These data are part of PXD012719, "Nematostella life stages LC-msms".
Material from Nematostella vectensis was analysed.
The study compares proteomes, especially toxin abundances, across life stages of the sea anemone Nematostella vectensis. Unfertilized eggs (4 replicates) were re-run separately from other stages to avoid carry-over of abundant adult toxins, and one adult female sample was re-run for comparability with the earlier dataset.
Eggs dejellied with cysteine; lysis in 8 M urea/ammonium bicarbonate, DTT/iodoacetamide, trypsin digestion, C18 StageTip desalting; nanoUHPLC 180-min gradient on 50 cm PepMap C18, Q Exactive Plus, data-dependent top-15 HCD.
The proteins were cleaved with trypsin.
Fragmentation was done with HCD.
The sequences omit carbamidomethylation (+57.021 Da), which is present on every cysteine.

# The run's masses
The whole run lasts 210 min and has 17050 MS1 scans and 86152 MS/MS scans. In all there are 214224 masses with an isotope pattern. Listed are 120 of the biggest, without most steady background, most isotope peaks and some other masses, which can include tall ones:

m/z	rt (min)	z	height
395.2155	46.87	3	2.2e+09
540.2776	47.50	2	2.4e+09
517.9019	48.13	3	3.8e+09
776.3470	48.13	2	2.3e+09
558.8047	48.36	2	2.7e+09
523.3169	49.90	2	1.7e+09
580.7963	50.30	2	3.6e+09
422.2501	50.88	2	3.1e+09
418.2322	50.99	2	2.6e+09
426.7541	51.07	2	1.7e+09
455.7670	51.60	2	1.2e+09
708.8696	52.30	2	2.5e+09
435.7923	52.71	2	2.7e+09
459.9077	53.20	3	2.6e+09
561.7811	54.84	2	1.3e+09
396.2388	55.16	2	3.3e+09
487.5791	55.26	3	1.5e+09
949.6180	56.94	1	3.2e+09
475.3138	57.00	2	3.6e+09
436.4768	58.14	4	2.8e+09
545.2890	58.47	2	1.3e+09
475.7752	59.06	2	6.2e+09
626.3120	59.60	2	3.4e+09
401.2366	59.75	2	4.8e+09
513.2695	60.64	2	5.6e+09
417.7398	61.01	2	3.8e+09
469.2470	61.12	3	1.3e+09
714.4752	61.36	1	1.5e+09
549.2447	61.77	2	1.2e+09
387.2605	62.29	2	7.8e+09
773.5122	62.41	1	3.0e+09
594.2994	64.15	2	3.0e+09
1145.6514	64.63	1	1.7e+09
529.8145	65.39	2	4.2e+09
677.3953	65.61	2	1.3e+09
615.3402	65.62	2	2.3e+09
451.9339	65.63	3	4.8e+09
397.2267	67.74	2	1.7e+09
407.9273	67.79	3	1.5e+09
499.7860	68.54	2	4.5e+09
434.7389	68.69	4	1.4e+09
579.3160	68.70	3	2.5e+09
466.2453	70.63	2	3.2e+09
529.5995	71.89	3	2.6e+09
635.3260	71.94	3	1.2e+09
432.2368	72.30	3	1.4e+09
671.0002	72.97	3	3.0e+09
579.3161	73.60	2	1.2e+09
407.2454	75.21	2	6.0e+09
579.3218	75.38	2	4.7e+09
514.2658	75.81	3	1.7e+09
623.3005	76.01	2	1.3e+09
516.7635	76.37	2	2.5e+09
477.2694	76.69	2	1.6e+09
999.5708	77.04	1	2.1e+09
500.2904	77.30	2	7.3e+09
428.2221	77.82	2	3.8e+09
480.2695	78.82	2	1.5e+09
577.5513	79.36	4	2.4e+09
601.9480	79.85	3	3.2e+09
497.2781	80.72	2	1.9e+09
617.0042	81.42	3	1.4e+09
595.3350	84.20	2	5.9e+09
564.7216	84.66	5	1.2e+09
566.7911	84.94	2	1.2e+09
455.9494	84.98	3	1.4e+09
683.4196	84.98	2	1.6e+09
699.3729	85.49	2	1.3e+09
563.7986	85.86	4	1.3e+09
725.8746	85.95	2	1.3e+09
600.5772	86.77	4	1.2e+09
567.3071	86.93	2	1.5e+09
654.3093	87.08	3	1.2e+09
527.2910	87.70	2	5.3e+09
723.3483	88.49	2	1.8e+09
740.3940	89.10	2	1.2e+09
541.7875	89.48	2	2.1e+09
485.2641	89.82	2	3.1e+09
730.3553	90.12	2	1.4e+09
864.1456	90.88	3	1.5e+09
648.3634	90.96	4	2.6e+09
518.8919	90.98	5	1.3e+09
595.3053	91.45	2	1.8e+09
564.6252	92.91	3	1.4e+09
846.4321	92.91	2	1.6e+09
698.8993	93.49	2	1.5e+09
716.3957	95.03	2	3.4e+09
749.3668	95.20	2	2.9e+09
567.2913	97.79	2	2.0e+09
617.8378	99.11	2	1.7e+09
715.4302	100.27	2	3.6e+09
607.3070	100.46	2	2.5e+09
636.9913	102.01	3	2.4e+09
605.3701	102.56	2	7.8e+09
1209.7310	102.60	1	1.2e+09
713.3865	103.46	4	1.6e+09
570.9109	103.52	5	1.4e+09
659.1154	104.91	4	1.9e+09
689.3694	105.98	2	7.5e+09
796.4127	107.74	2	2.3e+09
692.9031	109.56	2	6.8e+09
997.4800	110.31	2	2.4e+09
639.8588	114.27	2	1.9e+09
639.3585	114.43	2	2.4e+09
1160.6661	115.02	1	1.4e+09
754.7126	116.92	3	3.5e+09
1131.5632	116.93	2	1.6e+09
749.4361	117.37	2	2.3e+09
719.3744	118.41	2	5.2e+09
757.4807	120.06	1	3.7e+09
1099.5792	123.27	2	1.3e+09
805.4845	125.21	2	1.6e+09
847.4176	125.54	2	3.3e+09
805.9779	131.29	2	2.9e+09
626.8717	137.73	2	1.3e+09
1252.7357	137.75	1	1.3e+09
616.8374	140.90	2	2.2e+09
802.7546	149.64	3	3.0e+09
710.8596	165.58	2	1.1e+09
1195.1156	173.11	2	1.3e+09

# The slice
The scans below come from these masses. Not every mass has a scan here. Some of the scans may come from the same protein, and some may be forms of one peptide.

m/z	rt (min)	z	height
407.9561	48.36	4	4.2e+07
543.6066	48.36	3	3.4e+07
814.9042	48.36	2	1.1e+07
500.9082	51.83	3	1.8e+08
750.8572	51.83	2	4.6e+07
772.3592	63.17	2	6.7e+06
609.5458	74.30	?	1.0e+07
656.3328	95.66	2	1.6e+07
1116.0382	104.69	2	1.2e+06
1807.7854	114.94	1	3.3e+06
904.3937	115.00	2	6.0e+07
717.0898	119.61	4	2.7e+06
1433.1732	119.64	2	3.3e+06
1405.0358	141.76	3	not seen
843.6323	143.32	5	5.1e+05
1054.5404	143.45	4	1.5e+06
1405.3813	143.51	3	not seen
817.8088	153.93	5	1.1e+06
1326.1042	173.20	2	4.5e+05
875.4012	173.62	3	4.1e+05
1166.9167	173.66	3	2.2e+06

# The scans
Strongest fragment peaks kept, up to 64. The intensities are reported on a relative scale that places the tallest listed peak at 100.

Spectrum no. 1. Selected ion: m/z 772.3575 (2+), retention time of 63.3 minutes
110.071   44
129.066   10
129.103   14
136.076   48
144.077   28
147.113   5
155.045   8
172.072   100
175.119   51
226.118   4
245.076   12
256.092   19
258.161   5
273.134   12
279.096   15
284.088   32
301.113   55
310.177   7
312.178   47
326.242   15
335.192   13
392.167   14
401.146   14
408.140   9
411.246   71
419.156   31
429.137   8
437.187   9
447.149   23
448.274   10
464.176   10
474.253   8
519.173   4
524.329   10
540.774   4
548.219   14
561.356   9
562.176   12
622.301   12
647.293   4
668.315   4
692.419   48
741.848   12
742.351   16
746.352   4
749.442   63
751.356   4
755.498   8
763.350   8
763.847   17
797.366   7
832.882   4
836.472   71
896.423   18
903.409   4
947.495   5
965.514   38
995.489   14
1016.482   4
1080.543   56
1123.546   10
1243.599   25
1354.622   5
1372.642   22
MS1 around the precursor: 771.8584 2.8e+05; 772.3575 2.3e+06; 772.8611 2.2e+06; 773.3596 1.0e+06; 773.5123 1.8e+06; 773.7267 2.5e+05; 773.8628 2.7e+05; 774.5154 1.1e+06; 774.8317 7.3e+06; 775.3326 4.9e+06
Fragment assignments:
172.072,b1
411.246,y3
836.472,y8
749.442,y7
1080.543,y10
301.113,b2
175.119,y1
692.419,y6
136.076,imm Y
312.178,y2
110.071,imm H
965.514,y9
284.088,b2-NH3
144.077,a1
1243.599,y11
447.149,b3-NH3
1372.642,y12
763.847,precursor-NH3²⁺
279.096,internal-YD
245.076,internal-DE
562.176,b4-NH3
622.301,y11²⁺
524.329,y4
464.176,b3
408.140,internal-EYD
474.253,y9-H2O²⁺
763.350,precursor-H2O²⁺
947.495,y9-H2O
226.118,internal-GPA
540.774,y10²⁺
Top candidate: (+43.01)-QEYDESGPAIVHR
Confidence: 65%
Alternative assignments: none

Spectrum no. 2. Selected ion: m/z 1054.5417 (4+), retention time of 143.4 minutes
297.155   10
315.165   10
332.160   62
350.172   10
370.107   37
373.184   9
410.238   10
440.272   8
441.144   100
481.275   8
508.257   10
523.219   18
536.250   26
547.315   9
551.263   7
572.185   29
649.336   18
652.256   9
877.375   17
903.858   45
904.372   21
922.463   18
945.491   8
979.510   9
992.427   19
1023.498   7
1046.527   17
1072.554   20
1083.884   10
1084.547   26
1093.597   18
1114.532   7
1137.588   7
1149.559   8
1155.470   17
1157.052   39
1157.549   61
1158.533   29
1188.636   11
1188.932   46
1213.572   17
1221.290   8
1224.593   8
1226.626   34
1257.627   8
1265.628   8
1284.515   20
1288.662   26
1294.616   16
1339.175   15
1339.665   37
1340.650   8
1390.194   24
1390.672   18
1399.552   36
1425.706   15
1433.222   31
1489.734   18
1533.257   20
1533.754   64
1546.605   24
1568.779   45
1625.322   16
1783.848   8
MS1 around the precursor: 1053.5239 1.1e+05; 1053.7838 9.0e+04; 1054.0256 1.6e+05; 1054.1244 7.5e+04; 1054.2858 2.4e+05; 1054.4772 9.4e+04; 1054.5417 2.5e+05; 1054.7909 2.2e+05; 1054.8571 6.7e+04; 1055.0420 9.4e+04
Fragment assignments:
1533.754,y26²⁺ M+1
332.160,b3-H2O
1568.779,y27²⁺
1433.222,y24²⁺
536.250,b4
1533.257,y26²⁺
1093.597,y10
922.463,y16²⁺
649.336,b5
1489.734,y25²⁺
1625.322,y28²⁺
1339.175,y22²⁺
350.172,b3
315.165,internal-IGGS
1083.884,y28³⁺
508.257,a4
547.315,y10²⁺
373.184,internal-SVW
440.272,y3
945.491,b9-H2O
1265.628,y21²⁺
1137.588,y19²⁺
Top candidate: YSVWIGGSILASLSTFQQMWISKQEYDESGPAIVHRK via the M+3 peak
Confidence: 90%
Alternative assignments: none

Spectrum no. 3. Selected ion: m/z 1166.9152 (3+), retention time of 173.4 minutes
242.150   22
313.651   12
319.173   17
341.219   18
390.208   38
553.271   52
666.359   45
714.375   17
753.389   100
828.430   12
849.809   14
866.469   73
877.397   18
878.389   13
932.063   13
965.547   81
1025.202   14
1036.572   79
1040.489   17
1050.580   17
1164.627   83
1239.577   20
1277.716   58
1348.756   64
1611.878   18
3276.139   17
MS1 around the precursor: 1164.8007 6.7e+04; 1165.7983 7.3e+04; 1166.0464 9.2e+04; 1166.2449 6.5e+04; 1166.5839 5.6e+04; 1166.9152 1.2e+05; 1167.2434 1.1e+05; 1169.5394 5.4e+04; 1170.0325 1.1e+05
Fragment assignments:
753.389,y7
1164.627,y11
965.547,y9
1036.572,y10
866.469,y8
1348.756,y13
1277.716,y12
553.271,y5
666.359,y6
390.208,y4
242.150,internal-QI
1239.577,b10
319.173,y3
Top candidate: EKMTQIMFETFNSPAMYVAIQAVLSLYASGR via the M+2 peak
Confidence: 80%
Alternative assignments: EKMTQIMFETFN(+0.98)SPAMYVAIQAVLSLYASGR via the M+1 peak 10%

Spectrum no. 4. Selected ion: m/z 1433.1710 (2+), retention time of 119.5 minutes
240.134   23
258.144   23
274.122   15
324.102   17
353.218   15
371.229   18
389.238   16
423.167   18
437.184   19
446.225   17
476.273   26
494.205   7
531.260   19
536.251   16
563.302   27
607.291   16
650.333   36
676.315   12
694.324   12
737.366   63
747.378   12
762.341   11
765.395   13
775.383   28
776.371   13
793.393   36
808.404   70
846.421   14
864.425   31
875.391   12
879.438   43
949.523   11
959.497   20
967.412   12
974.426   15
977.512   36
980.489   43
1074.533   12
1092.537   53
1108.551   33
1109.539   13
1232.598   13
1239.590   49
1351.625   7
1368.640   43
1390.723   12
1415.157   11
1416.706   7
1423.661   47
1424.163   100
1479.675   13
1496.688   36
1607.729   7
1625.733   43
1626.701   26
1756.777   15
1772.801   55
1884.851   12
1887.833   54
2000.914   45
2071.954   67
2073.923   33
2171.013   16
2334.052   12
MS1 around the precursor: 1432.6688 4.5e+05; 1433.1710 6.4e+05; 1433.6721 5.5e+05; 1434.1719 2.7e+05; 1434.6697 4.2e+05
Fragment assignments:
1424.163,precursor-NH3²⁺
808.404,y8
2071.954,y19
737.366,y7
1772.801,y16
1887.833,y17
1092.537,b9
1239.590,b10
1423.661,precursor-H2O²⁺
2000.914,y18
1368.640,b11
879.438,y9
980.489,y10
1625.733,b13
793.393,b6
650.333,y6
977.512,b8
1496.688,b12
1108.551,y11
864.425,b7
775.383,b6-H2O
563.302,y5
476.273,y4
240.134,b2-H2O
258.144,b2
959.497,b8-H2O
437.184,internal-LCY
531.260,b4
371.229,b3
423.167,internal-CYV
324.102,internal-CY
2171.013,y20
536.251,internal-LCYV
389.238,y3
353.218,b3-H2O
274.122,internal-LC
1756.777,b14
846.421,b7-H2O
776.371,b6-NH3
1479.675,b12-NH3
765.395,a6
1884.851,b15
694.324,b5
2334.052,y21
676.315,b5-H2O
1074.533,b9-H2O
494.205,internal-CYVA
1351.625,b11-NH3
1607.729,b13-H2O
Top candidate: EKLCYVALDFEQEMQTAASSSSLEK via the M+1 peak
Confidence: 90%
Alternative assignments: none

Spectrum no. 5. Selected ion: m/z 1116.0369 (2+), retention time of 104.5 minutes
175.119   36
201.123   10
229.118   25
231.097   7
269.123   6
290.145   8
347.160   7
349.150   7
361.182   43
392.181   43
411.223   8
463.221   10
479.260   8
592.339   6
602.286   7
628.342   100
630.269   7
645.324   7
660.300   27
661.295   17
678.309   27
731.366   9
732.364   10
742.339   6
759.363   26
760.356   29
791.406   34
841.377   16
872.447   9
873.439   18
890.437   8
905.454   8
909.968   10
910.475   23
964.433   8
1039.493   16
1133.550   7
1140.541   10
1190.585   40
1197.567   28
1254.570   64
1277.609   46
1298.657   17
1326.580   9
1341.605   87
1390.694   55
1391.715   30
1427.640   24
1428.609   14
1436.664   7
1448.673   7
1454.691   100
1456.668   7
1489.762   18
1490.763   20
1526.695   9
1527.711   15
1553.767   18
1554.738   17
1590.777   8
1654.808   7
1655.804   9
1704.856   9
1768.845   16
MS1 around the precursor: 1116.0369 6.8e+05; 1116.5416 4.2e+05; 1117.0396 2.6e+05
Fragment assignments: none made
Top candidate: unidentified

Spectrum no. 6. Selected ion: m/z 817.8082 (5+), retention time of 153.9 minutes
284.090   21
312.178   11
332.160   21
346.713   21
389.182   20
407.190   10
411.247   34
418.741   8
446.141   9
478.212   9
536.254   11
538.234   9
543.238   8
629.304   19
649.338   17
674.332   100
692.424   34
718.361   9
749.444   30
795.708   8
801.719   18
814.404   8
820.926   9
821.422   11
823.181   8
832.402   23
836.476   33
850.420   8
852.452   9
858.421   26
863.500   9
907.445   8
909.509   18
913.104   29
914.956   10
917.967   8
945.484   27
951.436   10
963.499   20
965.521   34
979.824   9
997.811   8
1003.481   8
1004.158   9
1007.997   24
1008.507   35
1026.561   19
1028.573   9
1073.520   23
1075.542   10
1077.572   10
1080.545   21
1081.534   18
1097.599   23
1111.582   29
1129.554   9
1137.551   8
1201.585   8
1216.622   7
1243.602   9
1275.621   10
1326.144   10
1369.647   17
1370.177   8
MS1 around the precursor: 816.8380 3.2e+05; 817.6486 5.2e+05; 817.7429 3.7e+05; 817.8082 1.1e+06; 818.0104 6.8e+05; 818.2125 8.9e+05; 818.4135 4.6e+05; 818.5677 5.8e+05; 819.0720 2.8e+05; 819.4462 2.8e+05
Fragment assignments:
1008.507,y17²⁺ M+1
692.424,y6
965.521,y9
411.247,y3
836.476,y8
749.444,y7
945.484,b9-H2O
858.421,y15²⁺
1007.997,y17²⁺
1073.520,y18²⁺
832.402,b8-H2O
332.160,b3-H2O
1080.545,y10
346.713,y6²⁺
963.499,b9
801.719,y20³⁺
1369.647,y23²⁺
649.338,b5
312.178,y2
536.254,b4
1275.621,y21²⁺
1326.144,y22²⁺
914.956,y16²⁺
1243.602,y11
418.741,y8²⁺
850.420,b8
1137.551,y19²⁺
814.404,precursor-NH3⁵⁺
1216.622,b12-H2O
Top candidate: YSVWIGGSILASLSTFQ(+0.98)QMWISKQEYDESGPAIVHR
Confidence: 65%
Alternative assignments: YSVWIGGSILASLSTFQQMWISKQEYDESGPAIVHR via the M+1 peak 10%; YSVWIGGSILASLSTFQQ(+0.98)MWISKQEYDESGPAIVHR 10%

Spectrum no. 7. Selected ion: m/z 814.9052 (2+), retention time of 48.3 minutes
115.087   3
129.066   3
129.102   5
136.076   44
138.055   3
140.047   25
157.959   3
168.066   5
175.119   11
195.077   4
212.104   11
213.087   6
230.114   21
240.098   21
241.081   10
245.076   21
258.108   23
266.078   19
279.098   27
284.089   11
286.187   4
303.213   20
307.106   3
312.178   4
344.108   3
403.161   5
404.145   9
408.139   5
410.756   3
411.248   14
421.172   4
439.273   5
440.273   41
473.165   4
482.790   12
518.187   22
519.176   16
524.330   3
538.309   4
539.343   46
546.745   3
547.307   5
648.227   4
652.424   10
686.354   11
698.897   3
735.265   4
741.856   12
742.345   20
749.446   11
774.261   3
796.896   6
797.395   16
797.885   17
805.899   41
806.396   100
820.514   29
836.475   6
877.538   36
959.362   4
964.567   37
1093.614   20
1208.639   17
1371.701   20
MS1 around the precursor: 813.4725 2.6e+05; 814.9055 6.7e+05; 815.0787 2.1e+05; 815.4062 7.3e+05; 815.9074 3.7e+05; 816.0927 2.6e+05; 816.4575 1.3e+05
Fragment assignments:
806.396,precursor-NH3²⁺
539.343,y4
136.076,imm Y
440.273,y3
805.899,precursor-H2O²⁺
964.567,y9
877.538,y8
820.514,y7
279.098,internal-YD
258.108,b2
518.187,b4-H2O
240.098,b2-H2O
230.114,a2
245.076,internal-DE
1093.614,y10
1371.701,y12
303.213,y2
1208.639,y11
519.176,b4-NH3
482.790,y9²⁺
741.856,b13²⁺
686.354,y12²⁺
652.424,y5
241.081,b2-NH3
404.145,b3-NH3
547.307,y10²⁺
439.273,y8²⁺
129.102,y1-H2O
408.139,internal-EYD
403.161,b3-H2O
421.172,b3
286.187,y2-NH3
538.309,y10-H2O²⁺
410.756,y7²⁺
Top candidate: QEYDESGPAIVHRK
Confidence: 99%
Alternative assignments: none

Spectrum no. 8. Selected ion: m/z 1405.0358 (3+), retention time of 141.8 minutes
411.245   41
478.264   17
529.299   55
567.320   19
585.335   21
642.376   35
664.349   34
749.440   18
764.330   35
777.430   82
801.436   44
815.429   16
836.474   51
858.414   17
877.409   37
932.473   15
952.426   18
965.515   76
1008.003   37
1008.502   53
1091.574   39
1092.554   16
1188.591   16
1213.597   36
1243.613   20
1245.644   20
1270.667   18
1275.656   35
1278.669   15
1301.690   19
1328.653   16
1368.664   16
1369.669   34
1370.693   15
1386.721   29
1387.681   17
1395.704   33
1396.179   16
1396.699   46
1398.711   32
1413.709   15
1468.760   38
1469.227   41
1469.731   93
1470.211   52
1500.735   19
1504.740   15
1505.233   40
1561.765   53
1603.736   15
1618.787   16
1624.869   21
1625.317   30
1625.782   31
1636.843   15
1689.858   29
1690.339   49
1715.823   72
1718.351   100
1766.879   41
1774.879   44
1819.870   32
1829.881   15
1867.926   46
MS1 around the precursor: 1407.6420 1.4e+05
Fragment assignments:
1718.351,y31²⁺
1469.731,y25²⁺ M+1
777.430,b6
965.515,y9
1715.823,y15
1008.502,y17²⁺ M+1
836.474,y8
1867.926,y33²⁺
1774.879,y32²⁺
411.245,y3
1469.227,y25²⁺
1505.233,y26²⁺ M+1
1091.574,b10
1008.003,y17²⁺
664.349,b5
1398.711,precursor-H2O³⁺
1689.858,y30²⁺
1243.613,y11
1500.735,y13
749.440,y7
478.264,b4
858.414,y15²⁺
1504.740,y26²⁺
Top candidate: KYSVWIGGSILASLSTFQQMWISKQEYDESGPAIVHR via the M+1 peak
Confidence: 85%
Alternative assignments: none

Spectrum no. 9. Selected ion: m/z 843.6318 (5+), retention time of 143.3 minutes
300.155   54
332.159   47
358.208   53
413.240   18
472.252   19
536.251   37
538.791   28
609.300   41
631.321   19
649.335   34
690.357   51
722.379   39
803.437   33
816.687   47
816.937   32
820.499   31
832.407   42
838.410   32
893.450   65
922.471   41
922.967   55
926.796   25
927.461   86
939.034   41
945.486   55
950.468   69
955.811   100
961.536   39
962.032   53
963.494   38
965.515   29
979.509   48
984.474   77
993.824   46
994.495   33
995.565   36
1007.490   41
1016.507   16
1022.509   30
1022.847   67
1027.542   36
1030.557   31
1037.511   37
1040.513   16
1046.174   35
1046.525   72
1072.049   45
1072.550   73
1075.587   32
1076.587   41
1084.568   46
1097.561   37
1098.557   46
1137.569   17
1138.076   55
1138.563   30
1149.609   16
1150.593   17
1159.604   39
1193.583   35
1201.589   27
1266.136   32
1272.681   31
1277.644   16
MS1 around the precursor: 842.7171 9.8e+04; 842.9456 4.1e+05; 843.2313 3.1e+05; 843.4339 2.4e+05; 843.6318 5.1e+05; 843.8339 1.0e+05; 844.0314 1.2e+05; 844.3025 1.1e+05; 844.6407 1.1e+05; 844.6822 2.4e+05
Fragment assignments:
955.811,y24³⁺
1072.550,y18²⁺ M+1
1022.847,y26³⁺ M+1
922.967,y16²⁺ M+1
945.486,b9-H2O
1138.076,y19²⁺ M+1
332.159,b3-H2O
1072.049,y18²⁺
832.407,b8-H2O
922.471,y16²⁺
1076.587,b10
963.494,b9
536.251,b4
649.335,b5
1075.587,y10-H2O
1022.509,y26³⁺
538.791,y10-NH3²⁺
1201.589,y20²⁺
926.796,y23³⁺
631.321,b5-H2O
1150.593,y30³⁺
1137.569,y19²⁺
Top candidate: YSVWIGGSILASLSTFQQMWISKQEYDESGPAIVHRK via the M+2 peak
Confidence: 85%
Alternative assignments: none

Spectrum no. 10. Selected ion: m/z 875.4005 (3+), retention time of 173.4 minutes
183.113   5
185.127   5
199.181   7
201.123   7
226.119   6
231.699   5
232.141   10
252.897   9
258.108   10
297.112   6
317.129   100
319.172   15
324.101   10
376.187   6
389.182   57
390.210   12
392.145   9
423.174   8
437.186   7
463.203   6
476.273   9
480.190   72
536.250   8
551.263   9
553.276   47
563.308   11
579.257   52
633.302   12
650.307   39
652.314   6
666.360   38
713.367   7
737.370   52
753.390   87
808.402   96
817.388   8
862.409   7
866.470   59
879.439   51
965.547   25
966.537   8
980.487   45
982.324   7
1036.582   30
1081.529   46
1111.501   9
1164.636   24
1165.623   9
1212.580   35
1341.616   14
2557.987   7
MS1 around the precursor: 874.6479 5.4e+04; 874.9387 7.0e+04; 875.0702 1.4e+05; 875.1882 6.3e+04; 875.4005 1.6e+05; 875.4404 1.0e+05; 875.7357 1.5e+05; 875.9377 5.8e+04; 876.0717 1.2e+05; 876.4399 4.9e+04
Fragment assignments:
808.402,y8
737.370,y7
879.439,y9
980.487,y10
633.302,y6-NH3
563.308,y5
476.273,y4
1111.501,b9
392.145,internal-DFE
817.388,b7-H2O
536.250,b4
437.186,b3
862.409,y9-NH3
376.187,internal-LDF
Top candidate: LCYVALDFEQEM(+15.99)ETAASSSSLEK
Confidence: 75%
Alternative assignments: LCYVALDFEQEM(+15.99)QTAASSSSLEK via the M+1 peak 15%

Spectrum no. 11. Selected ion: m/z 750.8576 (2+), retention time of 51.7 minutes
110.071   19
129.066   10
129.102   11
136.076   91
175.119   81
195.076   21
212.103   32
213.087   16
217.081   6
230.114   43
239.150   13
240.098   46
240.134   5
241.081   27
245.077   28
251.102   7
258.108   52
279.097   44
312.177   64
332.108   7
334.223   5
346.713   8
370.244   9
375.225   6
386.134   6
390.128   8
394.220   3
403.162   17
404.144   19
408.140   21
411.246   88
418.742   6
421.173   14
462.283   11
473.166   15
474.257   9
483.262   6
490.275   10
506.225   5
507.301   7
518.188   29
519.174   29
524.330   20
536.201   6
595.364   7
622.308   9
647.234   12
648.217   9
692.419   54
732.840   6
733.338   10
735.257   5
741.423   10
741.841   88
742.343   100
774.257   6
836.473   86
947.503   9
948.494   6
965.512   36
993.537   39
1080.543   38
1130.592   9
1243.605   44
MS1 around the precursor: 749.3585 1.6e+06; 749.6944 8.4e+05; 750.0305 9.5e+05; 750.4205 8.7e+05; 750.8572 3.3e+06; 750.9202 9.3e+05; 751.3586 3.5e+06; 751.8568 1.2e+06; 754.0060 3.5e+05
Against scan 7, the neutral mass is about 128.10 Da lighter. Recurring here: scan 7's b2 and b3. Shifted by that mass: scan 7's y2 to 175.119 (y1 here), y3 to 312.177 (y2 here), y4 to 411.246 (y3 here), y5 to 524.330 (y4 here), y7 to 692.419 (y6 here).
Fragment assignments:
742.343,precursor-NH3²⁺
136.076,imm Y
411.246,y3
836.473,y8
175.119,y1
312.177,y2
692.419,y6
258.108,b2
240.098,b2-H2O
279.097,internal-YD
1243.605,y11
230.114,a2
1080.543,y10
965.512,y9
518.188,b4-H2O
519.174,b4-NH3
245.077,internal-DE
241.081,b2-NH3
408.140,internal-EYD
524.330,y4
404.144,b3-NH3
110.071,imm H
403.162,b3-H2O
421.173,b3
647.234,b5-H2O
474.257,y9-H2O²⁺
648.217,b5-NH3
947.503,y9-H2O
622.308,y11²⁺
346.713,y6²⁺
390.128,internal-EYD-H2O
332.108,internal-DES
507.301,y4-NH3
595.364,y5
251.102,internal-YD-CO
217.081,internal-ES
375.225,y7²⁺
536.201,b4
948.494,y9-NH3
418.742,y8²⁺
483.262,y9²⁺
394.220,y3-NH3
Top candidate: QEYDESGPAIVHR
Confidence: 99%
Alternative assignments: none

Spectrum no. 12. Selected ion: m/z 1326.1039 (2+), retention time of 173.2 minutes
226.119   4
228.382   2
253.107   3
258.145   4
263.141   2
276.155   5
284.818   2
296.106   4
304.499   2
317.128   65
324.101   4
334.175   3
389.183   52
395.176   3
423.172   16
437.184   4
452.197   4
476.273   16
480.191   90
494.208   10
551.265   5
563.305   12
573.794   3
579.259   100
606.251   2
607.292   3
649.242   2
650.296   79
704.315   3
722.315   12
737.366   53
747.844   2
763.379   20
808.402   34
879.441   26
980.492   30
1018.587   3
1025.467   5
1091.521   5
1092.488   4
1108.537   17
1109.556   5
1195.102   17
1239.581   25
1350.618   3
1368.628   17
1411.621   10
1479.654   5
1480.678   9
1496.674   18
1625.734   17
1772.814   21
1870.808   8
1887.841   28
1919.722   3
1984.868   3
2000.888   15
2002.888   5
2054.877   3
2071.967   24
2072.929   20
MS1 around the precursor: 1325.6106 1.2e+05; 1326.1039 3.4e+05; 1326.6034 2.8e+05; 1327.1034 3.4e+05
Fragment assignments:
579.259,b4
480.191,b3
650.296,b5
317.128,b2
737.366,y7
808.402,y8
980.492,y10
879.441,y9
2072.929,y19
763.379,b6
423.172,internal-CYV
476.273,y4
563.305,y5
1411.621,b11
494.208,internal-CYVA
1870.808,y17-H2O
1479.654,y14-H2O
276.155,y2
1025.467,b8
1091.521,y11-H2O
551.265,a4
324.101,internal-CY
258.145,y2-H2O
452.197,a3
296.106,internal-CY-CO
334.175,internal-YVA
263.141,internal-YV
Top candidate: (+43.01)-LCYVALDFEQEMETAASSSSLEK
Confidence: 85%
Alternative assignments: none

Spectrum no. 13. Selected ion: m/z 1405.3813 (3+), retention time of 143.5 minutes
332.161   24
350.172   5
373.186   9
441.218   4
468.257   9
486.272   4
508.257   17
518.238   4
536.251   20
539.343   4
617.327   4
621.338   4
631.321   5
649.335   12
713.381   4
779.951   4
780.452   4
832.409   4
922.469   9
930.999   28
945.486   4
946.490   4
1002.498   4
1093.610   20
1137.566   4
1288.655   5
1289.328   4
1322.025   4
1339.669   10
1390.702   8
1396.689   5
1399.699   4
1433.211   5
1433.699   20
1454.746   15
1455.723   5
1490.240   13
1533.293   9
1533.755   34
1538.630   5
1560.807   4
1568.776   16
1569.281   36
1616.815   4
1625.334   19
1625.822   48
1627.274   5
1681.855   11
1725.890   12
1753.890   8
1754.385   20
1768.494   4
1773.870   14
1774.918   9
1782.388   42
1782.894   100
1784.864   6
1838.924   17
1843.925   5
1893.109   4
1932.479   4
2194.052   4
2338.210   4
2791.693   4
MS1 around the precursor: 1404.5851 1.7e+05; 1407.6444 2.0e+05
Fragment assignments:
1782.894,y32²⁺
1625.822,y28²⁺
1569.281,y27²⁺
1533.755,y26²⁺
332.161,b3-H2O
536.251,b4
1754.385,y31²⁺
1433.699,y24²⁺
1093.610,y10
508.257,a4
1490.240,y25²⁺
649.335,b5
1725.890,y30²⁺
1339.669,y22²⁺
373.186,internal-SVW
922.469,y16²⁺
350.172,b3
631.321,b5-H2O
1288.655,y34³⁺
1843.925,y16
946.490,b9-H2O M+1
486.272,internal-SVWI
1932.479,y34²⁺
1616.815,y28-H2O²⁺
945.486,b9-H2O
539.343,y4
621.338,a5
518.238,b4-H2O
1137.566,y19²⁺
Top candidate: YSVWIGGSILASLSTFQQ(+0.98)MWISKQEYDESGPAIVHRK via the M+1 peak
Confidence: 50%
Alternative assignments: YSVWIGGSILASLSTFQ(+0.98)QMWISKQEYDESGPAIVHRK via the M+1 peak 40%

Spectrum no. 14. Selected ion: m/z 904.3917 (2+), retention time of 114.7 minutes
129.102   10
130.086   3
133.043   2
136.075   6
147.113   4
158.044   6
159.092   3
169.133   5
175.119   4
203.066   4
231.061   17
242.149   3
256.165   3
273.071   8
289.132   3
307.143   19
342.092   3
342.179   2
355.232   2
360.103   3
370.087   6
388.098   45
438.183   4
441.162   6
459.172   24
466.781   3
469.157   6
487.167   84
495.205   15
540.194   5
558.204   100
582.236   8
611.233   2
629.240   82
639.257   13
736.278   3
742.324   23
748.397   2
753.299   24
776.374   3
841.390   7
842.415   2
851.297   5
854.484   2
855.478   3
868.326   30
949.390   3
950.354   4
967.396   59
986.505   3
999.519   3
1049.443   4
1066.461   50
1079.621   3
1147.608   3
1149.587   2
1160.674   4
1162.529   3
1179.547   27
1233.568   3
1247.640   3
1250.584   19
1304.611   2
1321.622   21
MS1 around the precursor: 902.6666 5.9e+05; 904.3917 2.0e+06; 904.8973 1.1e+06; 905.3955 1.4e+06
Fragment assignments:
558.204,b5
487.167,b4
629.240,b6
967.396,y9
1066.461,y10
388.098,b3
868.326,y8
1179.547,y11
753.299,y7
459.172,a4
742.324,b7
1321.622,y13
1250.584,y12
307.143,y2
231.061,internal-DD
495.205,y4
639.257,y6
129.102,y1-H2O
582.236,y5
273.071,b2
841.390,b8
370.087,b3-H2O
469.157,b4-H2O
158.044,b1
851.297,y8-NH3
540.194,b5-H2O
1049.443,y10-NH3
438.183,y3
203.066,internal-DD-CO
147.113,y1
256.165,internal-AAL
949.390,y9-H2O
736.278,y7-NH3
242.149,internal-VAA
360.103,a3
130.086,y1-NH3
289.132,y2-H2O
1162.529,y11-NH3
1233.568,y12-NH3
611.233,b6-H2O
133.043,imm C(cam)
355.232,internal-VAAL
Top candidate: (+27.99)-EDDVAALVVDNGSGMCK
Confidence: 90%
Alternative assignments: none

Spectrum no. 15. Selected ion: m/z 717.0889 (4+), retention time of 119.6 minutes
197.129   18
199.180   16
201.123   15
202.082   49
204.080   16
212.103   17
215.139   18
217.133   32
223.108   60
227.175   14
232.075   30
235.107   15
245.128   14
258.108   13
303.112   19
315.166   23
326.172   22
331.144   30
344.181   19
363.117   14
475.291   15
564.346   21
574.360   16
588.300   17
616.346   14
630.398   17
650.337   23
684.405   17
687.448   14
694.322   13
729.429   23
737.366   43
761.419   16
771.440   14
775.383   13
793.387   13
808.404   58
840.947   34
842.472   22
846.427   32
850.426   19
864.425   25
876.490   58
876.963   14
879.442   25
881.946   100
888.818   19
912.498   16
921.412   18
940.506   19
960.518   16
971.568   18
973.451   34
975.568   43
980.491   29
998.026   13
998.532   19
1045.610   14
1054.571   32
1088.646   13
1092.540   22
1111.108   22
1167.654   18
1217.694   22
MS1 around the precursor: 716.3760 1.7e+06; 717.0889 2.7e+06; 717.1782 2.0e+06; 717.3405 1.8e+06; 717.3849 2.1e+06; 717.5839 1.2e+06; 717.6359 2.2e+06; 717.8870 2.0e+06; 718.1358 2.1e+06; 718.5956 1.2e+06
Fragment assignments:
808.404,y8
737.366,y7
980.491,y10
879.442,y9
864.425,b7
650.337,y6
1092.540,b9
793.387,b6
775.383,b6-H2O
694.322,b5
Top candidate: EKLCYVALDFEQEMETAASSSSLEK
Confidence: 50%
Alternative assignments: EKLCYVALDFEQEMQTAASSSSLEK via the M+1 peak 40%

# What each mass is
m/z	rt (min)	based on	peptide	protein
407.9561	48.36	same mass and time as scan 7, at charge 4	QEYDESGPAIVHRK	a variant or close relative of Actin (A7SEB1)
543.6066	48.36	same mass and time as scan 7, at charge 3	QEYDESGPAIVHRK	a variant or close relative of Actin (A7SEB1)
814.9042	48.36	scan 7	QEYDESGPAIVHRK	a variant or close relative of Actin (A7SEB1)
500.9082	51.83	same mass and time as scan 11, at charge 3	QEYDESGPAIVHR	a variant or close relative of Actin (A7SEB1)
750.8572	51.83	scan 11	QEYDESGPAIVHR	a variant or close relative of Actin (A7SEB1)
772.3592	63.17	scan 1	(+43.01)-QEYDESGPAIVHR (uncertain)	a variant or close relative of Actin (A7SEB1), if the peptide is right
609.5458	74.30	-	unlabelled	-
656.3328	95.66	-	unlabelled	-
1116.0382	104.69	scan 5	unlabelled	-
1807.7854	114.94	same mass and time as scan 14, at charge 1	(+27.99)-EDDVAALVVDNGSGMCK	Actin (A7SEB1)
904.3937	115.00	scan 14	(+27.99)-EDDVAALVVDNGSGMCK	Actin (A7SEB1)
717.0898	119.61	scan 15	EKLCYVALDFEQEMETAASSSSLEK (only a guess)	a variant or close relative of Actin (A7SEB1), if the peptide is right
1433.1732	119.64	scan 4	EKLCYVALDFEQEMQTAASSSSLEK via the M+1 peak	a variant or close relative of Actin (A7SEB1)
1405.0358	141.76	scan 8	KYSVWIGGSILASLSTFQQMWISKQEYDESGPAIVHR via the M+1 peak	a variant or close relative of Actin (A7SEB1)
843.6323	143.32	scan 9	YSVWIGGSILASLSTFQQMWISKQEYDESGPAIVHRK via the M+2 peak	a variant or close relative of Actin (A7SEB1)
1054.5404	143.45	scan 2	YSVWIGGSILASLSTFQQMWISKQEYDESGPAIVHRK via the M+3 peak	a variant or close relative of Actin (A7SEB1)
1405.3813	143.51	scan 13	YSVWIGGSILASLSTFQQ(+0.98)MWISKQEYDESGPAIVHRK via the M+1 peak (uncertain)	a variant or close relative of Actin (A7SEB1)
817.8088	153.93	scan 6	YSVWIGGSILASLSTFQ(+0.98)QMWISKQEYDESGPAIVHR (modification uncertain)	a variant or close relative of Actin (A7SEB1)
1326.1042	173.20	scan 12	(+43.01)-LCYVALDFEQEMETAASSSSLEK	a variant or close relative of Actin (A7SEB1)
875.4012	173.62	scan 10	LCYVALDFEQEM(+15.99)ETAASSSSLEK (uncertain)	a variant or close relative of Actin (A7SEB1), if the peptide is right
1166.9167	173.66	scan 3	EKMTQIMFETFNSPAMYVAIQAVLSLYASGR via the M+2 peak (uncertain)	Actin (A7SEB1)

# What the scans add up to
- Scans 2, 3, 4, 6, 7, 8, 9, 11, 12, 13 and 14: 9 peptides of Actin (NEMVEDRAFT_v1g169611, A7SEB1) or of its close relatives. Scans 1, 10 and 15 may belong here too.